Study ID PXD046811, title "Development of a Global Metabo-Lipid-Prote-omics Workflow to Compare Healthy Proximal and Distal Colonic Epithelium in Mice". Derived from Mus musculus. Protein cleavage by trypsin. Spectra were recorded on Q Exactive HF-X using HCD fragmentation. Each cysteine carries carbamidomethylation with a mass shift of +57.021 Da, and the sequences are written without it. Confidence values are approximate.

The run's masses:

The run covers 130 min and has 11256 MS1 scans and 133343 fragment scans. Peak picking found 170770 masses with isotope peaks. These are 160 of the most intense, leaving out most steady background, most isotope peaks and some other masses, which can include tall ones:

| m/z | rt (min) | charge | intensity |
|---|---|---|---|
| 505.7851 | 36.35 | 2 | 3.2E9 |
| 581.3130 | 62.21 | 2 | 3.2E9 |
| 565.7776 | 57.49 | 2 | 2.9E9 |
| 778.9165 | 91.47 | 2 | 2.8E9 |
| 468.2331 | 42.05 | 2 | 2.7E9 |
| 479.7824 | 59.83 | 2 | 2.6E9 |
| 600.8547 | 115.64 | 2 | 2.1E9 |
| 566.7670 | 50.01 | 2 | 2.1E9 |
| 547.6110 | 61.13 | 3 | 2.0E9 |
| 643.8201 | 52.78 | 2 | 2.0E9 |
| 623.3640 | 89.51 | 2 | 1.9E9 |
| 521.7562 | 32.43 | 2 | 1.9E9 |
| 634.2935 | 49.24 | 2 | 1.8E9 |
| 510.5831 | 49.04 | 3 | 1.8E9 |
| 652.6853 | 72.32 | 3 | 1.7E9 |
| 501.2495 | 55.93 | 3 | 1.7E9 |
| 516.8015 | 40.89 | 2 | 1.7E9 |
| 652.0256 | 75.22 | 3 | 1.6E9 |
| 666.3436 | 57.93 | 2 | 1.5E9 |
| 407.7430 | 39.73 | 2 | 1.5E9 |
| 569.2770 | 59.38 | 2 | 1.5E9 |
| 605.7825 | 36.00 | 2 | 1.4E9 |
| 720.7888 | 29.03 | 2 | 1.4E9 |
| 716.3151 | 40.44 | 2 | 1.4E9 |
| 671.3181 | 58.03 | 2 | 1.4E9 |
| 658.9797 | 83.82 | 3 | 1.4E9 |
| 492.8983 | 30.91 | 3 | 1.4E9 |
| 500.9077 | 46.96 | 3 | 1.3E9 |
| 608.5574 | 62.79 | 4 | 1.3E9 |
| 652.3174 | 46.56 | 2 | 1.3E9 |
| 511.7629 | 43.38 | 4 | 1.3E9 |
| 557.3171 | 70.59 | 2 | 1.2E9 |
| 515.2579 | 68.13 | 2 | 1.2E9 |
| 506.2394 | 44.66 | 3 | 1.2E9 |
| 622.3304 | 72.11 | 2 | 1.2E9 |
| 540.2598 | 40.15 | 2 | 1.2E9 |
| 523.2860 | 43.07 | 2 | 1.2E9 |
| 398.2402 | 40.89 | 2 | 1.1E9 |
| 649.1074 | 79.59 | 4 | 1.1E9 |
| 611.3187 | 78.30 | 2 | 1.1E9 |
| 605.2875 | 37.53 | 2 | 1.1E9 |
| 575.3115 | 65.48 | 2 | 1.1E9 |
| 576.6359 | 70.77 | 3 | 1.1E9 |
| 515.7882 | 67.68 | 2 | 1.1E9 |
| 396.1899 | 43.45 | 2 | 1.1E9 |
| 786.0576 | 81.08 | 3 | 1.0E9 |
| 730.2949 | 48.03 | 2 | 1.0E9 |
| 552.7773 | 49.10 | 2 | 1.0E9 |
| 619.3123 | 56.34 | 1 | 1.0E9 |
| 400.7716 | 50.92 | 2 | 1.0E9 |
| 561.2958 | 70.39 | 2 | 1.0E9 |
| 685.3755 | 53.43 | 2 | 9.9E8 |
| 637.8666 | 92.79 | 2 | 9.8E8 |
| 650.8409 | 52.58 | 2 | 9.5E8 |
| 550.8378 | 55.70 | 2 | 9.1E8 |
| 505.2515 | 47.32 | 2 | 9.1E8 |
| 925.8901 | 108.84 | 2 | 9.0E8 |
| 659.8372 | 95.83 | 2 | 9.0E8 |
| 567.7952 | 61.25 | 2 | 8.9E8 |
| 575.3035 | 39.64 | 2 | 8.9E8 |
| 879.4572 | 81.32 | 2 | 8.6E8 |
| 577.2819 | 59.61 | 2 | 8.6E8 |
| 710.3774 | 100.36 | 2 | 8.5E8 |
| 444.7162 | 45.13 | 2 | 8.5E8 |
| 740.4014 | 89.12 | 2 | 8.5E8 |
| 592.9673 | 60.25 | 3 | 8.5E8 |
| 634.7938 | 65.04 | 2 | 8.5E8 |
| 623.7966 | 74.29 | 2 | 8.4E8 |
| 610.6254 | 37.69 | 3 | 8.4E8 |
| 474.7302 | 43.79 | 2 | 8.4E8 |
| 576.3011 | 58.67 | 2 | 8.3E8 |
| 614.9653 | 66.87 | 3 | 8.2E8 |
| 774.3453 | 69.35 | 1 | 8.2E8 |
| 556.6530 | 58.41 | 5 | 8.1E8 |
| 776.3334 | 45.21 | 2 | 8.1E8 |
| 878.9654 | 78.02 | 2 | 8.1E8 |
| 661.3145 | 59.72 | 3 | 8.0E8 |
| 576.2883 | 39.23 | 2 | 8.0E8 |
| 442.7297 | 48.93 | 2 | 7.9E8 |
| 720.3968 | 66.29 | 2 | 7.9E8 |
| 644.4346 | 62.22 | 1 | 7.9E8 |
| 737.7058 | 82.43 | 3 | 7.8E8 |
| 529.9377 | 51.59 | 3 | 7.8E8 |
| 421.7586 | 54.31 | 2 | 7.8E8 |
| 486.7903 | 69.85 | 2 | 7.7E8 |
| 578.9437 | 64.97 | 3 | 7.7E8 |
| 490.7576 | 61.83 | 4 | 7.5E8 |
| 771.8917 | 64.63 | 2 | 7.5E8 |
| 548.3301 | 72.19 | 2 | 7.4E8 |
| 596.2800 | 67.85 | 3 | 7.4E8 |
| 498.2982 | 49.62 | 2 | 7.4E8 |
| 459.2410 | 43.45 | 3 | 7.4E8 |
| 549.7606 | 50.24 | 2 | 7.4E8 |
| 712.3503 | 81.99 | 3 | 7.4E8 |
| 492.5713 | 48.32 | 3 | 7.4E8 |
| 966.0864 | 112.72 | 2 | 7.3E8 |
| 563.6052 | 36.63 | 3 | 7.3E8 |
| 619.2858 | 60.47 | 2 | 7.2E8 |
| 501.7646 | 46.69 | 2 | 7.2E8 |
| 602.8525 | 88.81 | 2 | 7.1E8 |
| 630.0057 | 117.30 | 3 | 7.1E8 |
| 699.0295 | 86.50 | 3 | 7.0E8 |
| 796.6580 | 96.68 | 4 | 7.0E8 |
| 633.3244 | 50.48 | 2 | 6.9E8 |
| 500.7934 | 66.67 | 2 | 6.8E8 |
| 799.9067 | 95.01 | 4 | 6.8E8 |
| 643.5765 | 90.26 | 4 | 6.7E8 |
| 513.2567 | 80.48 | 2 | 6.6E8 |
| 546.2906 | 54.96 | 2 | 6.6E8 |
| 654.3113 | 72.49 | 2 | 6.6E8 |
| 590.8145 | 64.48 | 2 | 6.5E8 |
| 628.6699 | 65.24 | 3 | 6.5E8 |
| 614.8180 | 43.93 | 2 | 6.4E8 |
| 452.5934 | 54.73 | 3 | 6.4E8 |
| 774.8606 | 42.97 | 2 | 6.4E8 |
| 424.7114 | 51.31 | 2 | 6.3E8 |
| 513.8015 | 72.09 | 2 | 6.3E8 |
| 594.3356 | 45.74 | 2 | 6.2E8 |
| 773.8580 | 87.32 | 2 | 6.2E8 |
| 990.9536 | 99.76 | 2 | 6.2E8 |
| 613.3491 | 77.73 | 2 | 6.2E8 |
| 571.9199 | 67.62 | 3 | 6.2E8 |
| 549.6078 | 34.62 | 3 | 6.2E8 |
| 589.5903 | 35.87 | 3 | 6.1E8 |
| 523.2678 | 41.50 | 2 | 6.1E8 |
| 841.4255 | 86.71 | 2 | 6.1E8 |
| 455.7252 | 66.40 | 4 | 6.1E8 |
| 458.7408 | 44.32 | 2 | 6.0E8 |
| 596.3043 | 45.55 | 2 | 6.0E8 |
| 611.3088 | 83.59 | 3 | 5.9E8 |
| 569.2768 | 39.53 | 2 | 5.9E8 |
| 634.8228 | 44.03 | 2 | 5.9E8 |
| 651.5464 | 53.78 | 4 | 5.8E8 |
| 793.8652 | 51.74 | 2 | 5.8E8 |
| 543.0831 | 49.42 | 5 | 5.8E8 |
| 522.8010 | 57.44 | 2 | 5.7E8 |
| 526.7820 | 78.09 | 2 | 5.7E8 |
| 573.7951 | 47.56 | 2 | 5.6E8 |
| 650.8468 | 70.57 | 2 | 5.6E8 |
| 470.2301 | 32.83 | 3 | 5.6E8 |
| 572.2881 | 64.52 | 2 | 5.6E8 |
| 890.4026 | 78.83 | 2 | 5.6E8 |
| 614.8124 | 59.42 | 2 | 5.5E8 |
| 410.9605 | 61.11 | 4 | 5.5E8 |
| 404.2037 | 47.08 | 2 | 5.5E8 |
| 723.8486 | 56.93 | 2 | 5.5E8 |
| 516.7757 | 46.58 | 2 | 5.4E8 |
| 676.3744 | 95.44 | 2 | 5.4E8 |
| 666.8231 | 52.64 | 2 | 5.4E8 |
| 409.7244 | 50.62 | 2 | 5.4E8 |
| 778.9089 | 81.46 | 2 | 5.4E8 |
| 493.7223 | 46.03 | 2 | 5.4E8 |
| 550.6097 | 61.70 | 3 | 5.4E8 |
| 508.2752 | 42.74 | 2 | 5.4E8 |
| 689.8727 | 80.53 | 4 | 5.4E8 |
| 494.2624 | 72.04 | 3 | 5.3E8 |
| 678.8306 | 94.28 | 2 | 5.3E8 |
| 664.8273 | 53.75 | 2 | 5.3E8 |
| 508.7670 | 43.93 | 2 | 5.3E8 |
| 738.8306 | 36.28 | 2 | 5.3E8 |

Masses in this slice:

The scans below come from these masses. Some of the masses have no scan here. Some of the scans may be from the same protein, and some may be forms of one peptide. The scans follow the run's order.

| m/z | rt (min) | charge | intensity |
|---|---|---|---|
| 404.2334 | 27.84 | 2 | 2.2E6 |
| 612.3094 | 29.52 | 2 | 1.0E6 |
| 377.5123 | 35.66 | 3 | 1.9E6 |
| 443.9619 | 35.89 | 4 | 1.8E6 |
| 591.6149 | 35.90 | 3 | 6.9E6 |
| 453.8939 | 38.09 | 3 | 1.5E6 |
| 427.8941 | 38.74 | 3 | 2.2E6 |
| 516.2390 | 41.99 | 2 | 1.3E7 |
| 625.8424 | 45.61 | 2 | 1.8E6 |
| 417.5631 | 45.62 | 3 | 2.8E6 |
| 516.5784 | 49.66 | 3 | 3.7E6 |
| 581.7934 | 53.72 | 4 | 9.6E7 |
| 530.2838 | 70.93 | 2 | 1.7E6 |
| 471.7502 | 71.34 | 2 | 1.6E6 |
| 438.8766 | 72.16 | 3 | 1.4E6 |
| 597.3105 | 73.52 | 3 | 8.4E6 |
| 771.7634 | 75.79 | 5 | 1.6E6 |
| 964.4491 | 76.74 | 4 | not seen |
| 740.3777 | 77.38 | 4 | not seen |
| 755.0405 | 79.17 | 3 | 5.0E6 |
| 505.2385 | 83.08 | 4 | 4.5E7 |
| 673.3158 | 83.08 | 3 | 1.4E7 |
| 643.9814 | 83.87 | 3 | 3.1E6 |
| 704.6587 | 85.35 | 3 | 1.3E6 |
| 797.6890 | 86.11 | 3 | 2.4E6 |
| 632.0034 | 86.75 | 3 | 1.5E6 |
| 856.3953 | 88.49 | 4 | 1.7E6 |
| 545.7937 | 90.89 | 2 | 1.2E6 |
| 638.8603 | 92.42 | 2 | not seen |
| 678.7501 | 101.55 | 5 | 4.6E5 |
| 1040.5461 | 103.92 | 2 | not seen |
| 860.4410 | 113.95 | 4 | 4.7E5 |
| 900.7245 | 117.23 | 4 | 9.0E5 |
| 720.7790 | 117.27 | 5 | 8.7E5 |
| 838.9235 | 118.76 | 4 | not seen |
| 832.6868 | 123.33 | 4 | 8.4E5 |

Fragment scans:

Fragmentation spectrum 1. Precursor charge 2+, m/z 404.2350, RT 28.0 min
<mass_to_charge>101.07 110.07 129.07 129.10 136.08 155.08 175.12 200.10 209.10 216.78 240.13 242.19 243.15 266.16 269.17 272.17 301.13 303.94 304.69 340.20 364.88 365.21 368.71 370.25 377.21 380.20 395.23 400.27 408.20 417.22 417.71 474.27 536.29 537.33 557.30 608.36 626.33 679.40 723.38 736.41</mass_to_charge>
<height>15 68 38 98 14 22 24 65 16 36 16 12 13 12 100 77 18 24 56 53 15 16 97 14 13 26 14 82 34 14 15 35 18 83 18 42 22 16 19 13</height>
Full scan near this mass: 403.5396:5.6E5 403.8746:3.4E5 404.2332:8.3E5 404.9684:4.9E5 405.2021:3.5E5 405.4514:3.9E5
Peaks accounted for: 175.12 = y1, 272.17 = y2, 400.27 = y3, 537.33 = y4, 269.17 = y4^2, 368.71 = y6^2, 408.20 = b4, 536.29 = b5, 243.15 = a3, 380.20 = a4, 395.23 = prec-H2O^2, 200.10 = int(AQ), 266.16 = int(HK), 101.07 = imm. Q, 110.07 = imm. H
Peptide candidates:
#1 AAQHKPR (about even)
#2 AAHQKPR (less likely)
Two adjacent residues could be the other way round.

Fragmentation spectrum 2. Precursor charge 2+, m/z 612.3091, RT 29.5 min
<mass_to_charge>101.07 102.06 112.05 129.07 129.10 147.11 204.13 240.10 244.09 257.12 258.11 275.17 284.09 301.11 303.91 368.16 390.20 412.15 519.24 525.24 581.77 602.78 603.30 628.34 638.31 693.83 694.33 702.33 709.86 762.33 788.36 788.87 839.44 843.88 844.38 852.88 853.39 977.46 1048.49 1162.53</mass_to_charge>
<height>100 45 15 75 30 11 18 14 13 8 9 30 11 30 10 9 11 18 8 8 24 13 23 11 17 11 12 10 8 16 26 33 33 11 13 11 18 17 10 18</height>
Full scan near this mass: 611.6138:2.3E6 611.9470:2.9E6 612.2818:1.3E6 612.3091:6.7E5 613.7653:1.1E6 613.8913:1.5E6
Peaks accounted for: 628.34 = y5, 839.44 = y7, 257.12 = b2, 240.10 = b2-NH3, 368.16 = b3-NH3, 101.07 = a1, 603.30 = prec-H2O^2, 102.06 = imm. E
Peptide candidates:
#1 QQQPNPVEQR (highly likely)
Protein: Myotubularin (Mtm1, Q9Z2C5)

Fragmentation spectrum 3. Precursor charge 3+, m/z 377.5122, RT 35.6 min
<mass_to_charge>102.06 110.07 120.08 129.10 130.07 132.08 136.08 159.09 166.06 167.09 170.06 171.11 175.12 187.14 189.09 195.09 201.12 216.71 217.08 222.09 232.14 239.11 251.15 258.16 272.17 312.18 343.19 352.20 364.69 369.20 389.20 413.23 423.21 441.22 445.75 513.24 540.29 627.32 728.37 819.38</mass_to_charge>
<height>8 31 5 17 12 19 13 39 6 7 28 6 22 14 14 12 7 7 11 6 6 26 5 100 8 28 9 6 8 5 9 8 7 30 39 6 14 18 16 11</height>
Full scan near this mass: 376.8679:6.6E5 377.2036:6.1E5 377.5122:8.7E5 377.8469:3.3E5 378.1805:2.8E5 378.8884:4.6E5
Peaks accounted for: 175.12 = y1, 312.18 = y2, 441.22 = y3, 540.29 = y4, 627.32 = y5, 728.37 = y6, 364.69 = y6^2, 423.21 = y3-H2O, 102.06 = imm. E, 110.07 = imm. H, 159.09 = imm. W
Peptide candidates:
#1 WSETSVEHR (almost certain)
Protein: Transmembrane 9 superfamily member 1 (Tm9sf1, Q9DBU0)

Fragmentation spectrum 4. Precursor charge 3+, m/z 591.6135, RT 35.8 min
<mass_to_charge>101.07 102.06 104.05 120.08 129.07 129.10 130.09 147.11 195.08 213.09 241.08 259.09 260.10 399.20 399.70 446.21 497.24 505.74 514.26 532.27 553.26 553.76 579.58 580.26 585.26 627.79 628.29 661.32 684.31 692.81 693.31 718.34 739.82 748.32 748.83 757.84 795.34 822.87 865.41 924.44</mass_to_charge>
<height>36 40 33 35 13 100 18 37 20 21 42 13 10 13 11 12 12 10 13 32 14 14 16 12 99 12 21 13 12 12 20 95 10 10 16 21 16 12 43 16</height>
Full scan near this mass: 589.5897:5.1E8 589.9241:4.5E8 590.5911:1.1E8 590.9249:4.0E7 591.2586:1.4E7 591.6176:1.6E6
Peaks accounted for: 147.11 = y1, 532.27 = y5, 661.32 = y6, 718.34 = y7, 865.41 = y8, 497.24 = y9^2, 822.87 = y14^2, 129.10 = y1-H2O, 130.09 = y1-NH3, 514.26 = y5-H2O, 446.21 = b7-NH3^2, 101.07 = imm. Q, 102.06 = imm. E, 104.05 = imm. M, 120.08 = imm. F
Peptide candidates:
#1 KYKDMNQFGEGEQAK (almost certain)
Protein: Vigilin (Hdlbp, Q8VDJ3)

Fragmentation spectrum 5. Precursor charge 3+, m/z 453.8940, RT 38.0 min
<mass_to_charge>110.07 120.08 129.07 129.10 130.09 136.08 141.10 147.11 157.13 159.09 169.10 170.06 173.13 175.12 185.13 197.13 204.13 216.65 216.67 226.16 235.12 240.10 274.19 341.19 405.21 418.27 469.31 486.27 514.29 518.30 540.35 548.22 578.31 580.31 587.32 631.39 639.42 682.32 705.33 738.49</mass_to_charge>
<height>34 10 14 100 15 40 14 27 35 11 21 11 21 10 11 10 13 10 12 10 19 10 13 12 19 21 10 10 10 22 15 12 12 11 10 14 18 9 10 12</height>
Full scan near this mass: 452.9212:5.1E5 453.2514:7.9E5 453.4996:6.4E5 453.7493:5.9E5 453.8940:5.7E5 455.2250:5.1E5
Peaks accounted for: 147.11 = y1, 405.21 = y4, 518.30 = y5, 631.39 = y6, 129.10 = y1-H2O, 130.09 = y1-NH3, 240.10 = b2-NH3, 548.22 = b5-H2O, 110.07 = imm. H, 136.08 = imm. Y
Peptide candidates:
#1 QQGDHYILNGSK (highly likely)
Protein: Isobutyryl-CoA dehydrogenase, mitochondrial (Acad8, Q9D7B6)

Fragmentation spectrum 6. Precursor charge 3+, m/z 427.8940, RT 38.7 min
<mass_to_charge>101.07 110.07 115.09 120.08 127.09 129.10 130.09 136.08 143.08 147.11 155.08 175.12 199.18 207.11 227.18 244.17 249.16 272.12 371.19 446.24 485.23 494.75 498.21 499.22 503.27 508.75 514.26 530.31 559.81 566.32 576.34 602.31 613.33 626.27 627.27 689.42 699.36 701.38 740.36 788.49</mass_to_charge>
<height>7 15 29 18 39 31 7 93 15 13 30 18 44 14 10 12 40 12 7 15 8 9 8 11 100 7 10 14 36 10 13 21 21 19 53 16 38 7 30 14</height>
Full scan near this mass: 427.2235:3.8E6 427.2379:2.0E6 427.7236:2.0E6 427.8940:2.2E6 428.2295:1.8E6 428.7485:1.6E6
Peaks accounted for: 175.12 = y1, 446.24 = y8^2, 503.27 = y9^2, 559.81 = y10^2, 494.75 = y9-NH3^2, 249.16 = a2, 136.08 = imm. Y
Peptide candidates:
#1 YLNAATGRPYR (highly likely)
Protein: Protein FMC1 homolog (Fmc1, Q9CR13)

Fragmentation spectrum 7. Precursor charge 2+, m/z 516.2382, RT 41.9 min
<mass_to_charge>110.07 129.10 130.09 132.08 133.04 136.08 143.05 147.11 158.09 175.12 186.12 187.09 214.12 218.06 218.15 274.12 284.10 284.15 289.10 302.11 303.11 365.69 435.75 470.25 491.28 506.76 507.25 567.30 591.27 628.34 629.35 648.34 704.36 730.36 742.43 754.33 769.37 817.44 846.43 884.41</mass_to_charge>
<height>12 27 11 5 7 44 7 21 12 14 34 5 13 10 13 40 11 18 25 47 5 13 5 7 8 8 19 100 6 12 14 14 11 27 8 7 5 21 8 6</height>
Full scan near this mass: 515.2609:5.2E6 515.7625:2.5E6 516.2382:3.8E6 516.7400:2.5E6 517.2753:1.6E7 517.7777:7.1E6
Peaks accounted for: 175.12 = y1, 470.25 = y4, 567.30 = y5, 284.15 = y5^2, 730.36 = y6, 365.69 = y6^2, 302.11 = b2, 158.09 = y1-NH3, 284.10 = b2-H2O, 274.12 = a2, 110.07 = imm. H, 136.08 = imm. Y
Peptide candidates:
#1 DWYPAHSR (almost certain)
Protein: Heat shock protein beta-1 (Hspb1, P14602)

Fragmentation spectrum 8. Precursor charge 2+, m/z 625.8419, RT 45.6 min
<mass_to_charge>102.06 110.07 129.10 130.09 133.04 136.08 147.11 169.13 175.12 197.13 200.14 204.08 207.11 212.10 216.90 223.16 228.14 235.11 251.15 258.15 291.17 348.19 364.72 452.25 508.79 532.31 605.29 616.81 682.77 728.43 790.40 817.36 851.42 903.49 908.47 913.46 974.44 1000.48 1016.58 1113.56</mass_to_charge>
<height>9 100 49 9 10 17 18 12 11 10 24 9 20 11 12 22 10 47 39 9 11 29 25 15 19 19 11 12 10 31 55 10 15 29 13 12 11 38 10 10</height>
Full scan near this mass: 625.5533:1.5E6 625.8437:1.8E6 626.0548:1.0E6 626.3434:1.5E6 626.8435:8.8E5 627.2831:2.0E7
Peaks accounted for: 175.12 = y1, 605.29 = y5, 790.40 = y7, 903.49 = y8, 452.25 = y8^2, 1016.58 = y9, 508.79 = y9^2, 235.11 = b2, 348.19 = b3, 207.11 = a2, 102.06 = imm. E, 136.08 = imm. Y
Peptide candidates:
#1 AYLLGKEEATR (almost certain)
Protein: Sequestosome-1 (Sqstm1, Q64337)

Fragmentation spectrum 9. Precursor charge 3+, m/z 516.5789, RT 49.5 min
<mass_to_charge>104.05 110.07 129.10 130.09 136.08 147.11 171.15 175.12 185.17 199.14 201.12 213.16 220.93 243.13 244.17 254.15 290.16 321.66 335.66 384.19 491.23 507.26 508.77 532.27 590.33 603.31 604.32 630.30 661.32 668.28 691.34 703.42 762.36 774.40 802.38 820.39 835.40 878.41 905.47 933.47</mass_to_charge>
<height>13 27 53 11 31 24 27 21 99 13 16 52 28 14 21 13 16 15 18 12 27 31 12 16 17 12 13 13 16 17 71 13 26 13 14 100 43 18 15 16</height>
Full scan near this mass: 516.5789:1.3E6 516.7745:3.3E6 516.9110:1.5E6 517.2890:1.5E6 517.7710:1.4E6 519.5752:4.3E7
Peaks accounted for: 147.11 = y1, 668.28 = y5, 878.41 = y7, 335.66 = b5^2, 384.19 = b6^2, 129.10 = y1-H2O, 130.09 = y1-NH3, 104.05 = imm. M, 110.07 = imm. H
Peptide candidates:
#1 HKFCPPLCTMEK (highly likely)
Protein: Isobutyryl-CoA dehydrogenase, mitochondrial (Acad8, Q9D7B6)

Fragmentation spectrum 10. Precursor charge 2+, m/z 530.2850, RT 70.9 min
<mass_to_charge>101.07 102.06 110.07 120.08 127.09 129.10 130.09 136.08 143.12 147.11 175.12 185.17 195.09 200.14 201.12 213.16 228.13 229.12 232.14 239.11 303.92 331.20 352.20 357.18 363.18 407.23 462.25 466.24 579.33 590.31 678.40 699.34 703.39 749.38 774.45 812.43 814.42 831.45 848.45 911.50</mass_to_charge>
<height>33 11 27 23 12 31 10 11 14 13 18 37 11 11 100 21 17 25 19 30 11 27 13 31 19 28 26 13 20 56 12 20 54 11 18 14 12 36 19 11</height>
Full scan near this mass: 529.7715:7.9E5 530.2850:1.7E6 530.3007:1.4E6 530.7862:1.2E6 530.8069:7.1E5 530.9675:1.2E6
Peaks accounted for: 175.12 = y1, 232.14 = y2, 363.18 = y3, 462.25 = y4, 590.31 = y5, 703.39 = y6, 352.20 = y6^2, 831.45 = y7, 229.12 = b2, 357.18 = b3, 814.42 = y7-NH3, 201.12 = a2, 200.14 = int(QV-CO), 228.13 = int(QV), 101.07 = imm. Q
Peptide candidates:
#1 DIQIQVMGR (almost certain)
Protein: Adenylyl cyclase-associated protein 2 (Cap2, Q9CYT6)

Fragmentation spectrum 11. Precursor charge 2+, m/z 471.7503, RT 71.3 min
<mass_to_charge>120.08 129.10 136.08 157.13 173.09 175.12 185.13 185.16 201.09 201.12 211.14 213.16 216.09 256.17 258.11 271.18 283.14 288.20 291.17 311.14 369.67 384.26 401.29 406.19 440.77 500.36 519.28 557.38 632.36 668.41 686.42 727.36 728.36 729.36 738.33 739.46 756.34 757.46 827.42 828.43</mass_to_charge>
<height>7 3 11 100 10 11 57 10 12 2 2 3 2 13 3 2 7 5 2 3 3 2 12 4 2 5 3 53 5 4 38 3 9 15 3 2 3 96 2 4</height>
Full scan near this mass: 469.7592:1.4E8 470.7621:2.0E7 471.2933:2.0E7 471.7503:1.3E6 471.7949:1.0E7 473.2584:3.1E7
Peaks accounted for: 291.17 = y3, 406.19 = y4, 519.28 = y5, 632.36 = y6, 311.14 = b2, 129.10 = y1-H2O, 283.14 = a2, 120.08 = imm. F, 136.08 = imm. Y
Peptide candidates:
#1 YFILN[Deamidated]GSK (more likely than not)
Protein: Complex I assembly factor ACAD9, mitochondrial (Acad9, Q8JZN5), if the peptide is right

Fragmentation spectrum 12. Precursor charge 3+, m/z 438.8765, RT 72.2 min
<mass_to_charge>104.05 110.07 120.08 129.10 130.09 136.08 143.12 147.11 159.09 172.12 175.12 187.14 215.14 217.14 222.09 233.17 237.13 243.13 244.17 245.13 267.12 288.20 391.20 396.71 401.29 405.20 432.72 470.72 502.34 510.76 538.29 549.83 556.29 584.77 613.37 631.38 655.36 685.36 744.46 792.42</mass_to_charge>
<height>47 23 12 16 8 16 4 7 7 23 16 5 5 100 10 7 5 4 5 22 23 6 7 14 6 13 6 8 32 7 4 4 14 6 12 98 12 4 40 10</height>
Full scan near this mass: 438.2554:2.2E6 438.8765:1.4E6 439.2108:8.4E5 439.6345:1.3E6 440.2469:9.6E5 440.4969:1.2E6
Peaks accounted for: 175.12 = y1, 556.29 = y4, 655.36 = y5, 792.42 = y6, 396.71 = y6^2, 510.76 = y8^2, 267.12 = a2, 104.05 = imm. M, 110.07 = imm. H, 120.08 = imm. F, 136.08 = imm. Y
Peptide candidates:
#1 MYPMHVFAYR (almost certain)
Protein: Peptidyl-glycine alpha-amidating monooxygenase (Pam, P97467)
Likely also present: MLETILR [z=2] - 245.13 = b2, 288.20 = y2, 401.29 = y3, 502.34 = y4, 631.38 = y5, 744.46 = y6

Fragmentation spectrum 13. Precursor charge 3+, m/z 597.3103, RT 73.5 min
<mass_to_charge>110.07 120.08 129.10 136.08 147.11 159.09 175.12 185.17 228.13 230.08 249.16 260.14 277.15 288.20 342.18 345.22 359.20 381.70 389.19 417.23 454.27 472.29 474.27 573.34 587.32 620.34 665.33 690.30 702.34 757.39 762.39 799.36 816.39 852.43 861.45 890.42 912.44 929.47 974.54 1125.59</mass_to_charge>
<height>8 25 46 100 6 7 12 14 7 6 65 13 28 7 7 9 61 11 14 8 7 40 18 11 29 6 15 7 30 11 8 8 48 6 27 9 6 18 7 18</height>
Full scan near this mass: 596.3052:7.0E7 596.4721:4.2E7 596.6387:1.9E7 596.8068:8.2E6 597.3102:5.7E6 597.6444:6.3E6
Peaks accounted for: 175.12 = y1, 359.20 = y3, 472.29 = y4, 587.32 = y5, 702.34 = y6, 816.39 = y7, 929.47 = y8, 1125.59 = y10, 757.39 = y13^2, 277.15 = b2, 665.33 = b5, 762.39 = b6, 381.70 = b6^2, 861.45 = b7, 974.54 = b8, 342.18 = y3-NH3, 228.13 = y4-NH3^2, 799.36 = y7-NH3, 912.44 = y8-NH3, 249.16 = a2, 230.08 = int(ND), 260.14 = int(MK), 389.19 = int(MKE), 454.27 = int(KEPV), 136.08 = imm. Y
Peptide candidates:
#1 YLMKEPVLNDDLPSR (almost certain)
Protein: Dimethylaniline monooxygenase [N-oxide-forming] 2 (Fmo2, Q8K2I3)

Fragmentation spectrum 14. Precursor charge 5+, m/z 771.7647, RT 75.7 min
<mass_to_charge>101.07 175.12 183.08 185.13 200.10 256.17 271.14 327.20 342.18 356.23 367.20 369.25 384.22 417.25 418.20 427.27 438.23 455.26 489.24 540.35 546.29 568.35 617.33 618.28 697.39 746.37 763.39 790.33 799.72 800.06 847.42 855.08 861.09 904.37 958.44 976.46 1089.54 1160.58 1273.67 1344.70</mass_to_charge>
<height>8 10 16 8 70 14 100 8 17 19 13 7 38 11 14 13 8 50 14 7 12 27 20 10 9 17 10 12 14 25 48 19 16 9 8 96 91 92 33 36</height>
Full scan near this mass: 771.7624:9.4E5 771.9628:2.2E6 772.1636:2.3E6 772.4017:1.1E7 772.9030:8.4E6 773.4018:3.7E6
Peaks accounted for: 175.12 = y1, 418.20 = y4, 489.24 = y5, 618.28 = y6, 790.33 = y8, 904.37 = y9, 799.72 = b20^3, 861.09 = b22^3, 101.07 = imm. Q, 800.06 = b20^3+i
Peptide candidates:
#1 DYNVQIKFPDREENPVHSVEPSIQENGDEAGEGR (about even)
Protein: Vigilin (Hdlbp, Q8VDJ3), if the peptide is right
Likely also present: AQALAIETEAELER [z=2] - 200.10 = b2, 271.14 = b3, 384.22 = b4, 417.25 = y3, 455.26 = b5, 546.29 = y4, 568.35 = b6, 617.33 = y5, 697.39 = b7, 746.37 = y6, 847.42 = y7, 976.46 = y8, 1089.54 = y9, 1160.58 = y10, 1273.67 = y11, 1344.70 = y12

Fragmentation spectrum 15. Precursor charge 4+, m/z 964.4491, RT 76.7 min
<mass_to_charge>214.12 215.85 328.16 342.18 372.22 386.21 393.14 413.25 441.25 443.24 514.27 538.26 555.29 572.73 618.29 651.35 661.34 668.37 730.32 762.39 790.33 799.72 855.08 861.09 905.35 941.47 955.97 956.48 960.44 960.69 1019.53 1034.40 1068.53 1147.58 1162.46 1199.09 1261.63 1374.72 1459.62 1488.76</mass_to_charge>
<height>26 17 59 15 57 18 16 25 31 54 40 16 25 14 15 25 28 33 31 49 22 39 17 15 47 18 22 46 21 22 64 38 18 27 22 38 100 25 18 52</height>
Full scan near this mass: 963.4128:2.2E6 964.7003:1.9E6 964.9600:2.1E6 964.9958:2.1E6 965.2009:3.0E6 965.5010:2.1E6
Peaks accounted for: 618.29 = y6, 790.33 = y8, 393.14 = b3, 1199.09 = b20^2, 799.72 = b20^3, 861.09 = b22^3, 941.47 = b24^3, 572.73 = y11-NH3^2
Peptide candidates:
#1 DYNVQIKFPDREENPVHSVEPSIQENGDEAGEGR (about even)
Protein: Vigilin (Hdlbp, Q8VDJ3), if the peptide is right

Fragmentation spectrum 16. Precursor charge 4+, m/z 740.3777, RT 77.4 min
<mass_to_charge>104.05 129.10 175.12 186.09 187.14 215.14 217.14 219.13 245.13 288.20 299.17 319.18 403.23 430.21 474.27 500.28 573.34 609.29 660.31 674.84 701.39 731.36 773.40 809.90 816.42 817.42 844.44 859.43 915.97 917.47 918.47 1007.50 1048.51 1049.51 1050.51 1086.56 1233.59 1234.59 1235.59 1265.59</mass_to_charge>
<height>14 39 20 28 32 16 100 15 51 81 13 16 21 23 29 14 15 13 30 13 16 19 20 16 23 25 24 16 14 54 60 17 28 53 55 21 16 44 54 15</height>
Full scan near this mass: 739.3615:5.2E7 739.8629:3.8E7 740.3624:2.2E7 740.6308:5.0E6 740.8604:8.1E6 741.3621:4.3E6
Peaks accounted for: 175.12 = y1, 288.20 = y2, 1086.56 = y8, 430.21 = b5, 773.40 = b8, 1050.51 = b19^2, 918.47 = b9-H2O, 809.90 = b15-H2O^2, 1233.59 = b22-NH3^2, 104.05 = imm. M
Peptide candidates:
#1 GAMGIMLVYDITNEKSFDNIRNWIR with an M+2 precursor (more likely than not)
Protein: Ras-related protein Rab-8A (Rab8a, P55258), if the peptide is right

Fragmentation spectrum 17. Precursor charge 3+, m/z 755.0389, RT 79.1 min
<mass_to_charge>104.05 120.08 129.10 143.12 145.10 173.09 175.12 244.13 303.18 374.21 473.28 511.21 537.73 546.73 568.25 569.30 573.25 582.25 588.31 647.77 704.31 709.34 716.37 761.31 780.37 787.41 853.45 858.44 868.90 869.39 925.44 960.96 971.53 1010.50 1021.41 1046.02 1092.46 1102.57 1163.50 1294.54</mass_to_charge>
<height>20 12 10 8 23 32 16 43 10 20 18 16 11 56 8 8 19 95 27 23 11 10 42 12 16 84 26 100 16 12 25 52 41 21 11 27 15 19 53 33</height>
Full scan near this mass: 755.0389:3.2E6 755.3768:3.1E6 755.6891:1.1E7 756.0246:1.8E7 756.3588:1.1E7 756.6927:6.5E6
Peaks accounted for: 709.34 = y6, 780.37 = y7, 868.90 = y15^2, 925.44 = y16^2, 960.96 = y17^2, 1010.50 = y18^2, 1046.02 = y19^2, 173.09 = b2, 244.13 = b3, 129.10 = y1-H2O, 145.10 = a2, 104.05 = imm. M
Peptide candidates:
#1 TAAVALQEEREDAVALCSMAK (highly likely)
Protein: Isobutyryl-CoA dehydrogenase, mitochondrial (Acad8, Q9D7B6)
Likely also present: ADRDESSPYAAMLAAQDVAQR [z=3] - 175.12 = y1, 303.18 = y2, 374.21 = y3, 473.28 = y4, 588.31 = y5, 716.37 = y6, 761.31 = b7, 787.41 = y7, 858.44 = y8, 971.53 = y9, 1092.46 = b10, 1102.57 = y10, 1163.50 = b11, 1294.54 = b12

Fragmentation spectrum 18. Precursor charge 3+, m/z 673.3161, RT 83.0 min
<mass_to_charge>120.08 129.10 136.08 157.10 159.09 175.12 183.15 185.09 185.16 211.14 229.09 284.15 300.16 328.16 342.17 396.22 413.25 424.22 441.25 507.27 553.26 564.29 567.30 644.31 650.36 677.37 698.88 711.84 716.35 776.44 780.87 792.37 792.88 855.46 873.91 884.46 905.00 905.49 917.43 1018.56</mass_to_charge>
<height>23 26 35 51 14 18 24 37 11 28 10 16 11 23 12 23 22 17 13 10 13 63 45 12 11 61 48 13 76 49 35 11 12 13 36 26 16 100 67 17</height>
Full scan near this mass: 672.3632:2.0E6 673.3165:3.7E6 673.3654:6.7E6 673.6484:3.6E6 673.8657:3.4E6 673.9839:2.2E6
Against scan 7, this peptide measures about 986.46 Da heavier. Shared peaks include scan 7's y1, y5 and y5^2.
Peaks accounted for: 175.12 = y1, 567.30 = y5, 284.15 = y5^2, 716.35 = y11^2, 780.87 = y12^2, 873.91 = y13^2, 917.43 = y14^2, 644.31 = y15^3, 185.09 = b2, 157.10 = a2, 120.08 = imm. F, 136.08 = imm. Y, 159.09 = imm. W
Peptide candidates:
#1 SPSWEPFRDWYPAHSR (highly likely)
Protein: Heat shock protein beta-1 (Hspb1, P14602)
Likely also present: VGGNIEVLGFNAR [z=2] - 328.16 = b4, 441.25 = b5, 507.27 = y4, 564.29 = y5, 677.37 = y6, 776.44 = y7, 905.49 = y8, 1018.56 = y9

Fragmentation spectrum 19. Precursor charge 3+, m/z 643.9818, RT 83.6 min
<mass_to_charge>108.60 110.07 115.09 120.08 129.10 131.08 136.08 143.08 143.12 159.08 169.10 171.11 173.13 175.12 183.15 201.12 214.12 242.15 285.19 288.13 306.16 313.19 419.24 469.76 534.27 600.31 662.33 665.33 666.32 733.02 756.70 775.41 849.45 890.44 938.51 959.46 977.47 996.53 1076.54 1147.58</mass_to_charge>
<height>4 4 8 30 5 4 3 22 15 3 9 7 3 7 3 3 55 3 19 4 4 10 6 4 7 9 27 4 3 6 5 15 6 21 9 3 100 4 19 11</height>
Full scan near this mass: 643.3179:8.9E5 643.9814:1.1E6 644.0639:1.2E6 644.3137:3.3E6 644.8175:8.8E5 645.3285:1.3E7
Peaks accounted for: 175.12 = y1, 306.16 = y2, 534.27 = y4, 419.24 = b3, 136.08 = imm. Y
Peptide candidates:
#1 YVRYESELQMPDIMR (about even)
Protein: N-alpha-acetyltransferase 30 (Naa30, Q8CES0), if the peptide is right

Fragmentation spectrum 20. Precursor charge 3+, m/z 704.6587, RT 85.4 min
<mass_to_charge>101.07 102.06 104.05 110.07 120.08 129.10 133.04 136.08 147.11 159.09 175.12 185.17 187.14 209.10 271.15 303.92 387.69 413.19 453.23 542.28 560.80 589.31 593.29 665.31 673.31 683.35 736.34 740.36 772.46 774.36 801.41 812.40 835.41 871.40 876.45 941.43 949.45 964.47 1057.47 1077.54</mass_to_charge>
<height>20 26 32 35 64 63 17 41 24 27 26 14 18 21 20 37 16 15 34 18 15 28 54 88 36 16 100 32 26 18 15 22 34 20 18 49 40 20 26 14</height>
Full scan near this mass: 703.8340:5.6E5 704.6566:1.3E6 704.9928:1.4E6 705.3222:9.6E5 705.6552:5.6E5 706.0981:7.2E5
Peaks accounted for: 175.12 = y1, 453.23 = y3, 665.31 = y5, 736.34 = y6, 835.41 = y7, 949.45 = y8, 209.10 = b2, 542.28 = b5, 673.31 = b6, 774.36 = b7, 387.69 = b7^2, 101.07 = imm. Q, 104.05 = imm. M, 110.07 = imm. H, 120.08 = imm. F, 133.04 = imm. C(cam)
Peptide candidates:
#1 HAVSFMTCTQNVAPDMFR (highly likely)
Protein: Peptidyl-glycine alpha-amidating monooxygenase (Pam, P97467)

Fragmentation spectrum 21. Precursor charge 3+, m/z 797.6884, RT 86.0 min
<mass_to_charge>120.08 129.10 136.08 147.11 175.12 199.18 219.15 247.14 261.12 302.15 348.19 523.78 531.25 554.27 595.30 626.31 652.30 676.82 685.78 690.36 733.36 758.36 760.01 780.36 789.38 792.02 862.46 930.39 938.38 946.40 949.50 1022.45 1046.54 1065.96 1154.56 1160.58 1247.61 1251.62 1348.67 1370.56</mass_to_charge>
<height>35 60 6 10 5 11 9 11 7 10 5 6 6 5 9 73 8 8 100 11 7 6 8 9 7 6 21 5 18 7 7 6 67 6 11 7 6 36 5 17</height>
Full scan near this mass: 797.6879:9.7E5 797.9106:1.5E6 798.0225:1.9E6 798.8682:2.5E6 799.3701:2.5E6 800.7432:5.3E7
Peaks accounted for: 147.11 = y1, 554.27 = y4, 946.40 = y7, 1022.45 = y16^2, 1065.96 = y17^2, 760.01 = y18^3, 261.12 = b2, 780.36 = b13^2, 129.10 = y1-H2O, 792.02 = prec-NH3^3, 120.08 = imm. F, 136.08 = imm. Y
Peptide candidates:
#1 [Acetyl]-AFSGKYEFESEKNYDEFMK (highly likely)
Protein: Gastrotropin (Fabp6, P51162)
Likely also present: VFTSNPSPAVLCFR [z=2] - 175.12 = y1, 247.14 = b2, 595.30 = y4, 862.46 = y7, 949.50 = y8, 1046.54 = y9, 1160.58 = y10, 1247.61 = y11, 1348.67 = y12

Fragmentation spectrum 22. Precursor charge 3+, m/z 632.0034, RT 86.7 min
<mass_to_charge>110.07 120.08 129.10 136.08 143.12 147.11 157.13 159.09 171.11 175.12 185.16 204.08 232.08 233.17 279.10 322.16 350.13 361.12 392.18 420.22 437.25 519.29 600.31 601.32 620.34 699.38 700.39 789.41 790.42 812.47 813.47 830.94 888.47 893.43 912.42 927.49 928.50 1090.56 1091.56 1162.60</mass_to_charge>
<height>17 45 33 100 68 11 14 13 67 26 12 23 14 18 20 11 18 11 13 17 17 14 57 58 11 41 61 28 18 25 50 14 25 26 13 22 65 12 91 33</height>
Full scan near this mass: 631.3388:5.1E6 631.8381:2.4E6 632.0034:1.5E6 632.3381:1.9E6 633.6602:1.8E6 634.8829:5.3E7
Peaks accounted for: 175.12 = y1, 420.22 = y4, 519.29 = y5, 620.34 = y6, 893.43 = y9, 789.41 = b6, 888.47 = b7, 120.08 = imm. F, 159.09 = imm. W
Peptide candidates:
#1 FREWAVVLGDTTVTSGR (highly likely)
Protein: SPRY domain-containing protein 4 (Spryd4, Q91WK1)
Likely also present: VAYDLVYYVR [z=2] - 171.11 = b2, 437.25 = y3, 600.31 = y4, 699.38 = y5, 812.47 = y6, 927.49 = y7, 1090.56 = y8

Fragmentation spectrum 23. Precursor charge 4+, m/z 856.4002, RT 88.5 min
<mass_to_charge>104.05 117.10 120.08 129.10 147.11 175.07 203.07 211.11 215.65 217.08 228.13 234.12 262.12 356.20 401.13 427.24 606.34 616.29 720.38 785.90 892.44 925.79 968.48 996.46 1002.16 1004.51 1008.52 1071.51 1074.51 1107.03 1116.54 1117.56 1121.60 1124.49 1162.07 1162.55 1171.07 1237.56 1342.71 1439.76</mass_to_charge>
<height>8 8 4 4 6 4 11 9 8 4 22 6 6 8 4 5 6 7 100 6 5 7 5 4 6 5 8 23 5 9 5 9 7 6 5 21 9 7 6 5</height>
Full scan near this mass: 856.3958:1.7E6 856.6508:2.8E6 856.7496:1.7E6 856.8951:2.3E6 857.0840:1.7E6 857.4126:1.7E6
Peaks accounted for: 147.11 = y1, 1008.52 = y9, 1121.60 = y10, 925.79 = y25^3, 968.48 = y26^3, 1002.16 = y27^3, 203.07 = b2, 129.10 = y1-H2O, 401.13 = b4-H2O, 175.07 = a2, 120.08 = imm. F
Peptide candidates:
#1 SDSETQTENSDREFSSPFSAVISTSEKDTIK (about even)
Protein: Inositol polyphosphate 1-phosphatase (Inpp1, P49442), if the peptide is right
Likely also present: AAMPPQIIQFPEDQK [z=2] - 616.29 = y5, 1004.51 = y8, 1342.71 = y11, 1439.76 = y12

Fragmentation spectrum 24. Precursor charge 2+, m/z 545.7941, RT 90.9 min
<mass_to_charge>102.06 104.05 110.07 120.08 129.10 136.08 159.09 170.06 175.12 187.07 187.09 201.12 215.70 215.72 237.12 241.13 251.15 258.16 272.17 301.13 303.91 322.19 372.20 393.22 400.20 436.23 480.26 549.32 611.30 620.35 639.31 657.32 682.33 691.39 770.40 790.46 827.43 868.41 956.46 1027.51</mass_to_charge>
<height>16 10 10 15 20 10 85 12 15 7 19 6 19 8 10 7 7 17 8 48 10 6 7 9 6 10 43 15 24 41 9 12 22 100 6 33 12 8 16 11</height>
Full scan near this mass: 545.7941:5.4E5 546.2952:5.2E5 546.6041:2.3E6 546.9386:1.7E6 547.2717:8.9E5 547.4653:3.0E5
Peaks accounted for: 175.12 = y1, 322.19 = y2, 436.23 = y3, 549.32 = y4, 620.35 = y5, 691.39 = y6, 790.46 = y7, 301.13 = b3, 400.20 = b4, 480.26 = y8-NH3^2, 372.20 = a4, 120.08 = imm. F, 159.09 = imm. W
Peptide candidates:
#1 GGWVAALNFR (almost certain)
Protein: Bcl-2 homologous antagonist/killer (Bak1, O08734)
Likely also present: ELREELGEAMSAFR [z=3] - 393.22 = y3, 611.30 = y5, 657.32 = b5, 682.33 = y6, 770.40 = b6, 827.43 = b7, 868.41 = y8, 956.46 = b8, 1027.51 = b9

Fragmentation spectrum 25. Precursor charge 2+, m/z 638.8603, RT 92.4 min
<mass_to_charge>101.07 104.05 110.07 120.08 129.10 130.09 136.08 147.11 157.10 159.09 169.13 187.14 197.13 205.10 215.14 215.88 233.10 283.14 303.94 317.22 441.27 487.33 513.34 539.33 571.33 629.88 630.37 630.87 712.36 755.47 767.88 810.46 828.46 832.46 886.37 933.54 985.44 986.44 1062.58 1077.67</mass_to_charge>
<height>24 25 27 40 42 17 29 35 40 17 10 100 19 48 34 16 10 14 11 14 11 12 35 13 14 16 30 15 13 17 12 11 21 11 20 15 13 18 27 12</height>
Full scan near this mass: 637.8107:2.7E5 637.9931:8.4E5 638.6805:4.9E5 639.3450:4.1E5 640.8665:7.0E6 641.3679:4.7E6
Peaks accounted for: 147.11 = y1, 487.33 = y4, 933.54 = y8, 1062.58 = y9, 215.14 = b2, 129.10 = y1-H2O, 130.09 = y1-NH3, 197.13 = b2-H2O, 187.14 = a2, 101.07 = imm. Q, 120.08 = imm. F
Peptide candidates:
#1 TIEGFEILVQK (highly likely)
Protein: Myotubularin (Mtm1, Q9Z2C5)
Likely also present: DVTHSTMNVVWEPVLGK [z=3] - 317.22 = y3, 513.34 = y5, 828.46 = y7, 886.37 = b8, 985.44 = b9

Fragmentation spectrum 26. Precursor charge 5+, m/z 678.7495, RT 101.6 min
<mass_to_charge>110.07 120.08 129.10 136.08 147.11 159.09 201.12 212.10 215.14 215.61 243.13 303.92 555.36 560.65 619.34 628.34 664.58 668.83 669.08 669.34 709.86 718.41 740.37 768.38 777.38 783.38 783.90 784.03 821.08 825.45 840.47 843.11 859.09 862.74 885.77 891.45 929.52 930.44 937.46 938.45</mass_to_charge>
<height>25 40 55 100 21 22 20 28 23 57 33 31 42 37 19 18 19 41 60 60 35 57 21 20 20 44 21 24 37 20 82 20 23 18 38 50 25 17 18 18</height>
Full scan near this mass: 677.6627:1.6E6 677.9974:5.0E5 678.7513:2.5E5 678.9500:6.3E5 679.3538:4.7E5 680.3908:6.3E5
Peaks accounted for: 147.11 = y1, 825.45 = y6, 740.37 = y12^2, 783.90 = y13^2, 783.38 = y19^3, 821.08 = y20^3, 859.09 = y21^3, 891.45 = y22^3, 555.36 = b5, 718.41 = b6, 929.52 = b8, 129.10 = y1-H2O, 110.07 = imm. H, 136.08 = imm. Y, 159.09 = imm. W
Peptide candidates:
#1 VKDIVYPNIEESHWLSSLESTHWLEHIK (highly likely)
Protein: Myotubularin (Mtm1, Q9Z2C5)

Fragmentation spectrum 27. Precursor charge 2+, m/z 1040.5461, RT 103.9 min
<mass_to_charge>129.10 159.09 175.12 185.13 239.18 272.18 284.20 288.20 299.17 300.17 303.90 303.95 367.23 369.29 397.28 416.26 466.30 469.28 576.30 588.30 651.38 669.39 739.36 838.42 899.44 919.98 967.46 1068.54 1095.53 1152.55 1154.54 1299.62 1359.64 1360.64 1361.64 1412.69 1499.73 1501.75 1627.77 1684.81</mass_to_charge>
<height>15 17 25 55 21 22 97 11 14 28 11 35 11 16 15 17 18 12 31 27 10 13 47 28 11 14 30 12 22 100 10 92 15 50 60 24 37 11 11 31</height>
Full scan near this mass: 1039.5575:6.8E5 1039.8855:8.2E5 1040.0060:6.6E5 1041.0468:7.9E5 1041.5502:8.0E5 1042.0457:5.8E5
Peaks accounted for: -
Peptide candidates: unidentified

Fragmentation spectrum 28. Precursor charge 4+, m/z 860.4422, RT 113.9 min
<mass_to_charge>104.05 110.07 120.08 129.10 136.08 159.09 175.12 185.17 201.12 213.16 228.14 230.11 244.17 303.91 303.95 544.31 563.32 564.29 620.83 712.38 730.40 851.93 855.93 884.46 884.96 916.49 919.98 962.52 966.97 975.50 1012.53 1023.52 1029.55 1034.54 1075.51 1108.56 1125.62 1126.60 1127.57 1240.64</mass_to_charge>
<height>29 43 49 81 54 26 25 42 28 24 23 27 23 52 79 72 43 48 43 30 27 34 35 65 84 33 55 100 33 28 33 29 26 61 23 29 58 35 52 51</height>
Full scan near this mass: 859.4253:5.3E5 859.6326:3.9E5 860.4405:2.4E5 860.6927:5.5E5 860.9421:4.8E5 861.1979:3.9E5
Peaks accounted for: 544.31 = y5, 1125.62 = y10, 563.32 = y10^2, 884.46 = y16^2, 919.98 = y17^2, 1034.54 = y19^2, 1012.53 = b9, 1127.57 = b10, 564.29 = b10^2, 1240.64 = b11, 620.83 = b11^2, 129.10 = y1-H2O, 975.50 = y18-NH3^2, 201.12 = a2, 855.93 = prec-H2O^4, 228.14 = int(NI), 230.11 = int(TQ), 104.05 = imm. M, 884.96 = y16^2+i
Peptide candidates:
#1 IDDLEKNIADLMTQAGVEELDPENKIPTAQK (highly likely)
Protein: Heat shock factor-binding protein 1 (Hsbp1, Q9CQZ1)

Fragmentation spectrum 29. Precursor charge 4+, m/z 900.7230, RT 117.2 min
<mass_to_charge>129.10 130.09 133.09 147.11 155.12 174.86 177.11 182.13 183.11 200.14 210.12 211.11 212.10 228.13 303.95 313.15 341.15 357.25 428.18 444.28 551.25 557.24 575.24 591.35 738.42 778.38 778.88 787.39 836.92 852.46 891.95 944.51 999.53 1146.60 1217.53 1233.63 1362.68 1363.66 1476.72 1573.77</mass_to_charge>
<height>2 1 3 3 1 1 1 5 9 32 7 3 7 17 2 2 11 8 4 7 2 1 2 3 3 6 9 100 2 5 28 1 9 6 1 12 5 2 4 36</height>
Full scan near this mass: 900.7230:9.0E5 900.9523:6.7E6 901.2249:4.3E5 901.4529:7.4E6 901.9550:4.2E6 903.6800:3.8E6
Peaks accounted for: 147.11 = y1, 129.10 = y1-H2O, 130.09 = y1-NH3
Peptide candidates:
#1 NRGSNMFNHLSAVSESIAALGWIAVSPKPGPYVK with an M+2 precursor (less likely)
Protein: Adenylyl cyclase-associated protein 2 (Cap2, Q9CYT6), if the peptide is right

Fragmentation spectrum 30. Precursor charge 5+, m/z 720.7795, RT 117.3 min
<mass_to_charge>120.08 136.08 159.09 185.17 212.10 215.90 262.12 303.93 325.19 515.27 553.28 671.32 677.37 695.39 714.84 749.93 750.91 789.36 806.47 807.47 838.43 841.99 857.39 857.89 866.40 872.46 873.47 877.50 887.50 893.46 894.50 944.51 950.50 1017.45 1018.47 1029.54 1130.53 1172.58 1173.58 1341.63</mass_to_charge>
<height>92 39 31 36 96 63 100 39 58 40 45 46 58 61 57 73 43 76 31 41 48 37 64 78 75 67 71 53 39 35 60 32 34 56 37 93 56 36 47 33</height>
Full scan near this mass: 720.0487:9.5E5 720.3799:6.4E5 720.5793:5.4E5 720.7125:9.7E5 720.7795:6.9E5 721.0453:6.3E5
Peaks accounted for: 749.93 = y14^2, 806.47 = y15^2, 841.99 = y16^2, 877.50 = y17^2, 714.84 = b13^2, 866.40 = b16^2, 789.36 = b7-H2O, 857.39 = b16-H2O^2, 857.89 = b16-NH3^2, 120.08 = imm. F, 136.08 = imm. Y, 159.09 = imm. W
Peptide candidates:
#1 NRGSNMFNHLSAVSESIAALGWIAVSPKPGPYVK with an M+2 precursor (about even)
Protein: Adenylyl cyclase-associated protein 2 (Cap2, Q9CYT6), if the peptide is right

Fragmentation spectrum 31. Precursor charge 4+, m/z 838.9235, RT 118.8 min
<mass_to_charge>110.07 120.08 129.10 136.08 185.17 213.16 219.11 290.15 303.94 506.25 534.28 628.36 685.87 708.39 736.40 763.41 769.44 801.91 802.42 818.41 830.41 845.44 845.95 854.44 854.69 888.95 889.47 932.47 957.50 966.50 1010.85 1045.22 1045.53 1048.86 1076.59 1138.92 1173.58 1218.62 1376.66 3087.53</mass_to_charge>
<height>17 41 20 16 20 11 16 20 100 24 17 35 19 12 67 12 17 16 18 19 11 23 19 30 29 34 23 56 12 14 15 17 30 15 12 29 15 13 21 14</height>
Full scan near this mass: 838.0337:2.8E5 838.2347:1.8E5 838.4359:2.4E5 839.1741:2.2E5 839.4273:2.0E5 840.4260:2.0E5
Peaks accounted for: 628.36 = y12^2, 685.87 = y13^2, 736.40 = y14^2, 801.91 = y15^2, 845.44 = y16^2, 888.95 = y17^2, 932.47 = y18^2, 1045.53 = y29^3, 219.11 = b2, 290.15 = b3, 534.28 = b5, 1376.66 = b12, 120.08 = imm. F, 802.42 = y15^2+i
Peptide candidates:
#1 AFAMIIDKLEEDISSSMTN[Deamidated]STAASRPPVTLR (highly likely)
Protein: Poly(rC)-binding protein 2 (Pcbp2, Q61990)

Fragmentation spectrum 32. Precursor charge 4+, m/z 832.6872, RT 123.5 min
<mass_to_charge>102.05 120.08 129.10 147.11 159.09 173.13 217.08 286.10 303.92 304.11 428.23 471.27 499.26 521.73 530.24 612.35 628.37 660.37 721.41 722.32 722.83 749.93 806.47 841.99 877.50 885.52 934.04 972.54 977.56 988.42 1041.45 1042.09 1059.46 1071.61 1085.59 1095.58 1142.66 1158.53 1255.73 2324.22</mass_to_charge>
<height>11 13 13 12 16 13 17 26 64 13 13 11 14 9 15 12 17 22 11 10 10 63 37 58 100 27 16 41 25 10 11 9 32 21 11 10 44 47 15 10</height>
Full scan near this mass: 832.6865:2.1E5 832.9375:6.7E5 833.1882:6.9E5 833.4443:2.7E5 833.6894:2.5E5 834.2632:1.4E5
Peaks accounted for: 147.11 = y1, 660.37 = y6, 885.52 = y8, 972.54 = y9, 1071.61 = y10, 1142.66 = y11, 1255.73 = y12, 628.37 = y12^2, 721.41 = y13^2, 749.93 = y14^2, 806.47 = y15^2, 841.99 = y16^2, 877.50 = y17^2, 934.04 = y18^2, 977.56 = y19^2, 1042.09 = y20^2, 1085.59 = y21^2, 988.42 = b9, 1059.46 = b10, 530.24 = b10^2, 1158.53 = b11, 129.10 = y1-H2O, 1041.45 = b10-H2O, 521.73 = b10-NH3^2, 722.32 = b14-H2O^2, 217.08 = int(SE), 286.10 = int(SES-H2O), 304.11 = int(SES), 428.23 = int(ALGW), 102.05 = imm. E, 120.08 = imm. F, 159.09 = imm. W
Peptide candidates:
#1 GSNMFNHLSAVSESIAALGWIAVSPKPGPYVK (almost certain)
Protein: Adenylyl cyclase-associated protein 2 (Cap2, Q9CYT6)

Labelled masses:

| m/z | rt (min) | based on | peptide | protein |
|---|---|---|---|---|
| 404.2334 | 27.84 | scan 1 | AAQHKPR (only a guess) | - |
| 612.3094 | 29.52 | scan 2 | QQQPNPVEQR | Mtm1 |
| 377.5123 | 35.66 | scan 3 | WSETSVEHR | Tm9sf1 |
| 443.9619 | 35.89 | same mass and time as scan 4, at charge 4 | KYKDMNQFGEGEQAK | Hdlbp |
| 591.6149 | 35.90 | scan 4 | KYKDMNQFGEGEQAK | Hdlbp |
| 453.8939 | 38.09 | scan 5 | QQGDHYILNGSK | Acad8 |
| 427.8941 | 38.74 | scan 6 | YLNAATGRPYR | Fmc1 |
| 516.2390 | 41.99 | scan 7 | DWYPAHSR | Hspb1 |
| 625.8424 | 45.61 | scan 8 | AYLLGKEEATR | Sqstm1 |
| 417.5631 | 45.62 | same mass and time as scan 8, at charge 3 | AYLLGKEEATR | Sqstm1 |
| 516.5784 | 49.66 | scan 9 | HKFCPPLCTMEK | Acad8 |
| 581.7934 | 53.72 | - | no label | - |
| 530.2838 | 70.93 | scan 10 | DIQIQVMGR | Cap2 |
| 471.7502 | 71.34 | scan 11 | YFILN[Deamidated]GSK (uncertain) | Acad9, if the peptide is right |
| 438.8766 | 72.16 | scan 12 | MYPMHVFAYR | Pam |
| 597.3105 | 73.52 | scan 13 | YLMKEPVLNDDLPSR | Fmo2 |
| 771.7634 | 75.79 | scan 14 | DYNVQIKFPDREENPVHSVEPSIQENGDEAGEGR (uncertain) | Hdlbp, if the peptide is right |
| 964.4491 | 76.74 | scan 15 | DYNVQIKFPDREENPVHSVEPSIQENGDEAGEGR (uncertain) | Hdlbp, if the peptide is right |
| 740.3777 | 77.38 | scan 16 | GAMGIMLVYDITNEKSFDNIRNWIR with an M+2 precursor (uncertain) | Rab8a, if the peptide is right |
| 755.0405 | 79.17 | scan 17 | TAAVALQEEREDAVALCSMAK | Acad8 |
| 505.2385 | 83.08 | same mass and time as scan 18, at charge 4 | SPSWEPFRDWYPAHSR | Hspb1 |
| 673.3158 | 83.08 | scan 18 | SPSWEPFRDWYPAHSR | Hspb1 |
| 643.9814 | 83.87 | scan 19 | YVRYESELQMPDIMR (uncertain) | Naa30, if the peptide is right |
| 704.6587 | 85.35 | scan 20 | HAVSFMTCTQNVAPDMFR | Pam |
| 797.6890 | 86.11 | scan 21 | [Acetyl]-AFSGKYEFESEKNYDEFMK | Fabp6 |
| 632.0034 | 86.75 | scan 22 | FREWAVVLGDTTVTSGR | Spryd4 |
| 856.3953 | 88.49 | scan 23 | SDSETQTENSDREFSSPFSAVISTSEKDTIK (uncertain) | Inpp1, if the peptide is right |
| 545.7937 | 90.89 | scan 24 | GGWVAALNFR | Bak1 |
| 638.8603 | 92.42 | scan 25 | TIEGFEILVQK | Mtm1 |
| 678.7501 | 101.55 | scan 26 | VKDIVYPNIEESHWLSSLESTHWLEHIK | Mtm1 |
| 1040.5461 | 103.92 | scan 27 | no label | - |
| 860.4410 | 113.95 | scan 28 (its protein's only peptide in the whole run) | IDDLEKNIADLMTQAGVEELDPENKIPTAQK | Hsbp1 (rests on one peptide) |
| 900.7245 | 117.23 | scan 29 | NRGSNMFNHLSAVSESIAALGWIAVSPKPGPYVK with an M+2 precursor (only a guess) | Cap2, if the peptide is right |
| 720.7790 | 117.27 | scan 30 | NRGSNMFNHLSAVSESIAALGWIAVSPKPGPYVK with an M+2 precursor (uncertain) | Cap2, if the peptide is right |
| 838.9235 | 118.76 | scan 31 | AFAMIIDKLEEDISSSMTN[Deamidated]STAASRPPVTLR | Pcbp2 |
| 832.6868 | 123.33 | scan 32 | GSNMFNHLSAVSESIAALGWIAVSPKPGPYVK | Cap2 |

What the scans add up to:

- Scans 2, 25 and 26: 3 peptides of Myotubularin (Mtm1, Q9Z2C5). These scans cover residues 324-351, 399-409 and 547-556 of its 603 residues.
- Scans 5, 9 and 17: 3 peptides of Isobutyryl-CoA dehydrogenase, mitochondrial (Acad8, Q9D7B6). These scans cover residues 141-152, 176-187 and 333-353 of its 413 residues.
- Scans 7 and 18: 2 peptides of Heat shock protein beta-1 (Hspb1, P14602). These scans cover residues 13-28 of its 209 residues.
- Scans 10 and 32: 2 peptides of Adenylyl cyclase-associated protein 2 (Cap2, Q9CYT6). These scans cover residues 126-157 and 398-406 of its 476 residues. Scans 29 and 30 may belong here too.
- Scans 12 and 20: 2 peptides of Peptidyl-glycine alpha-amidating monooxygenase (Pam, P97467). These scans cover residues 230-239 and 326-343 of its 979 residues.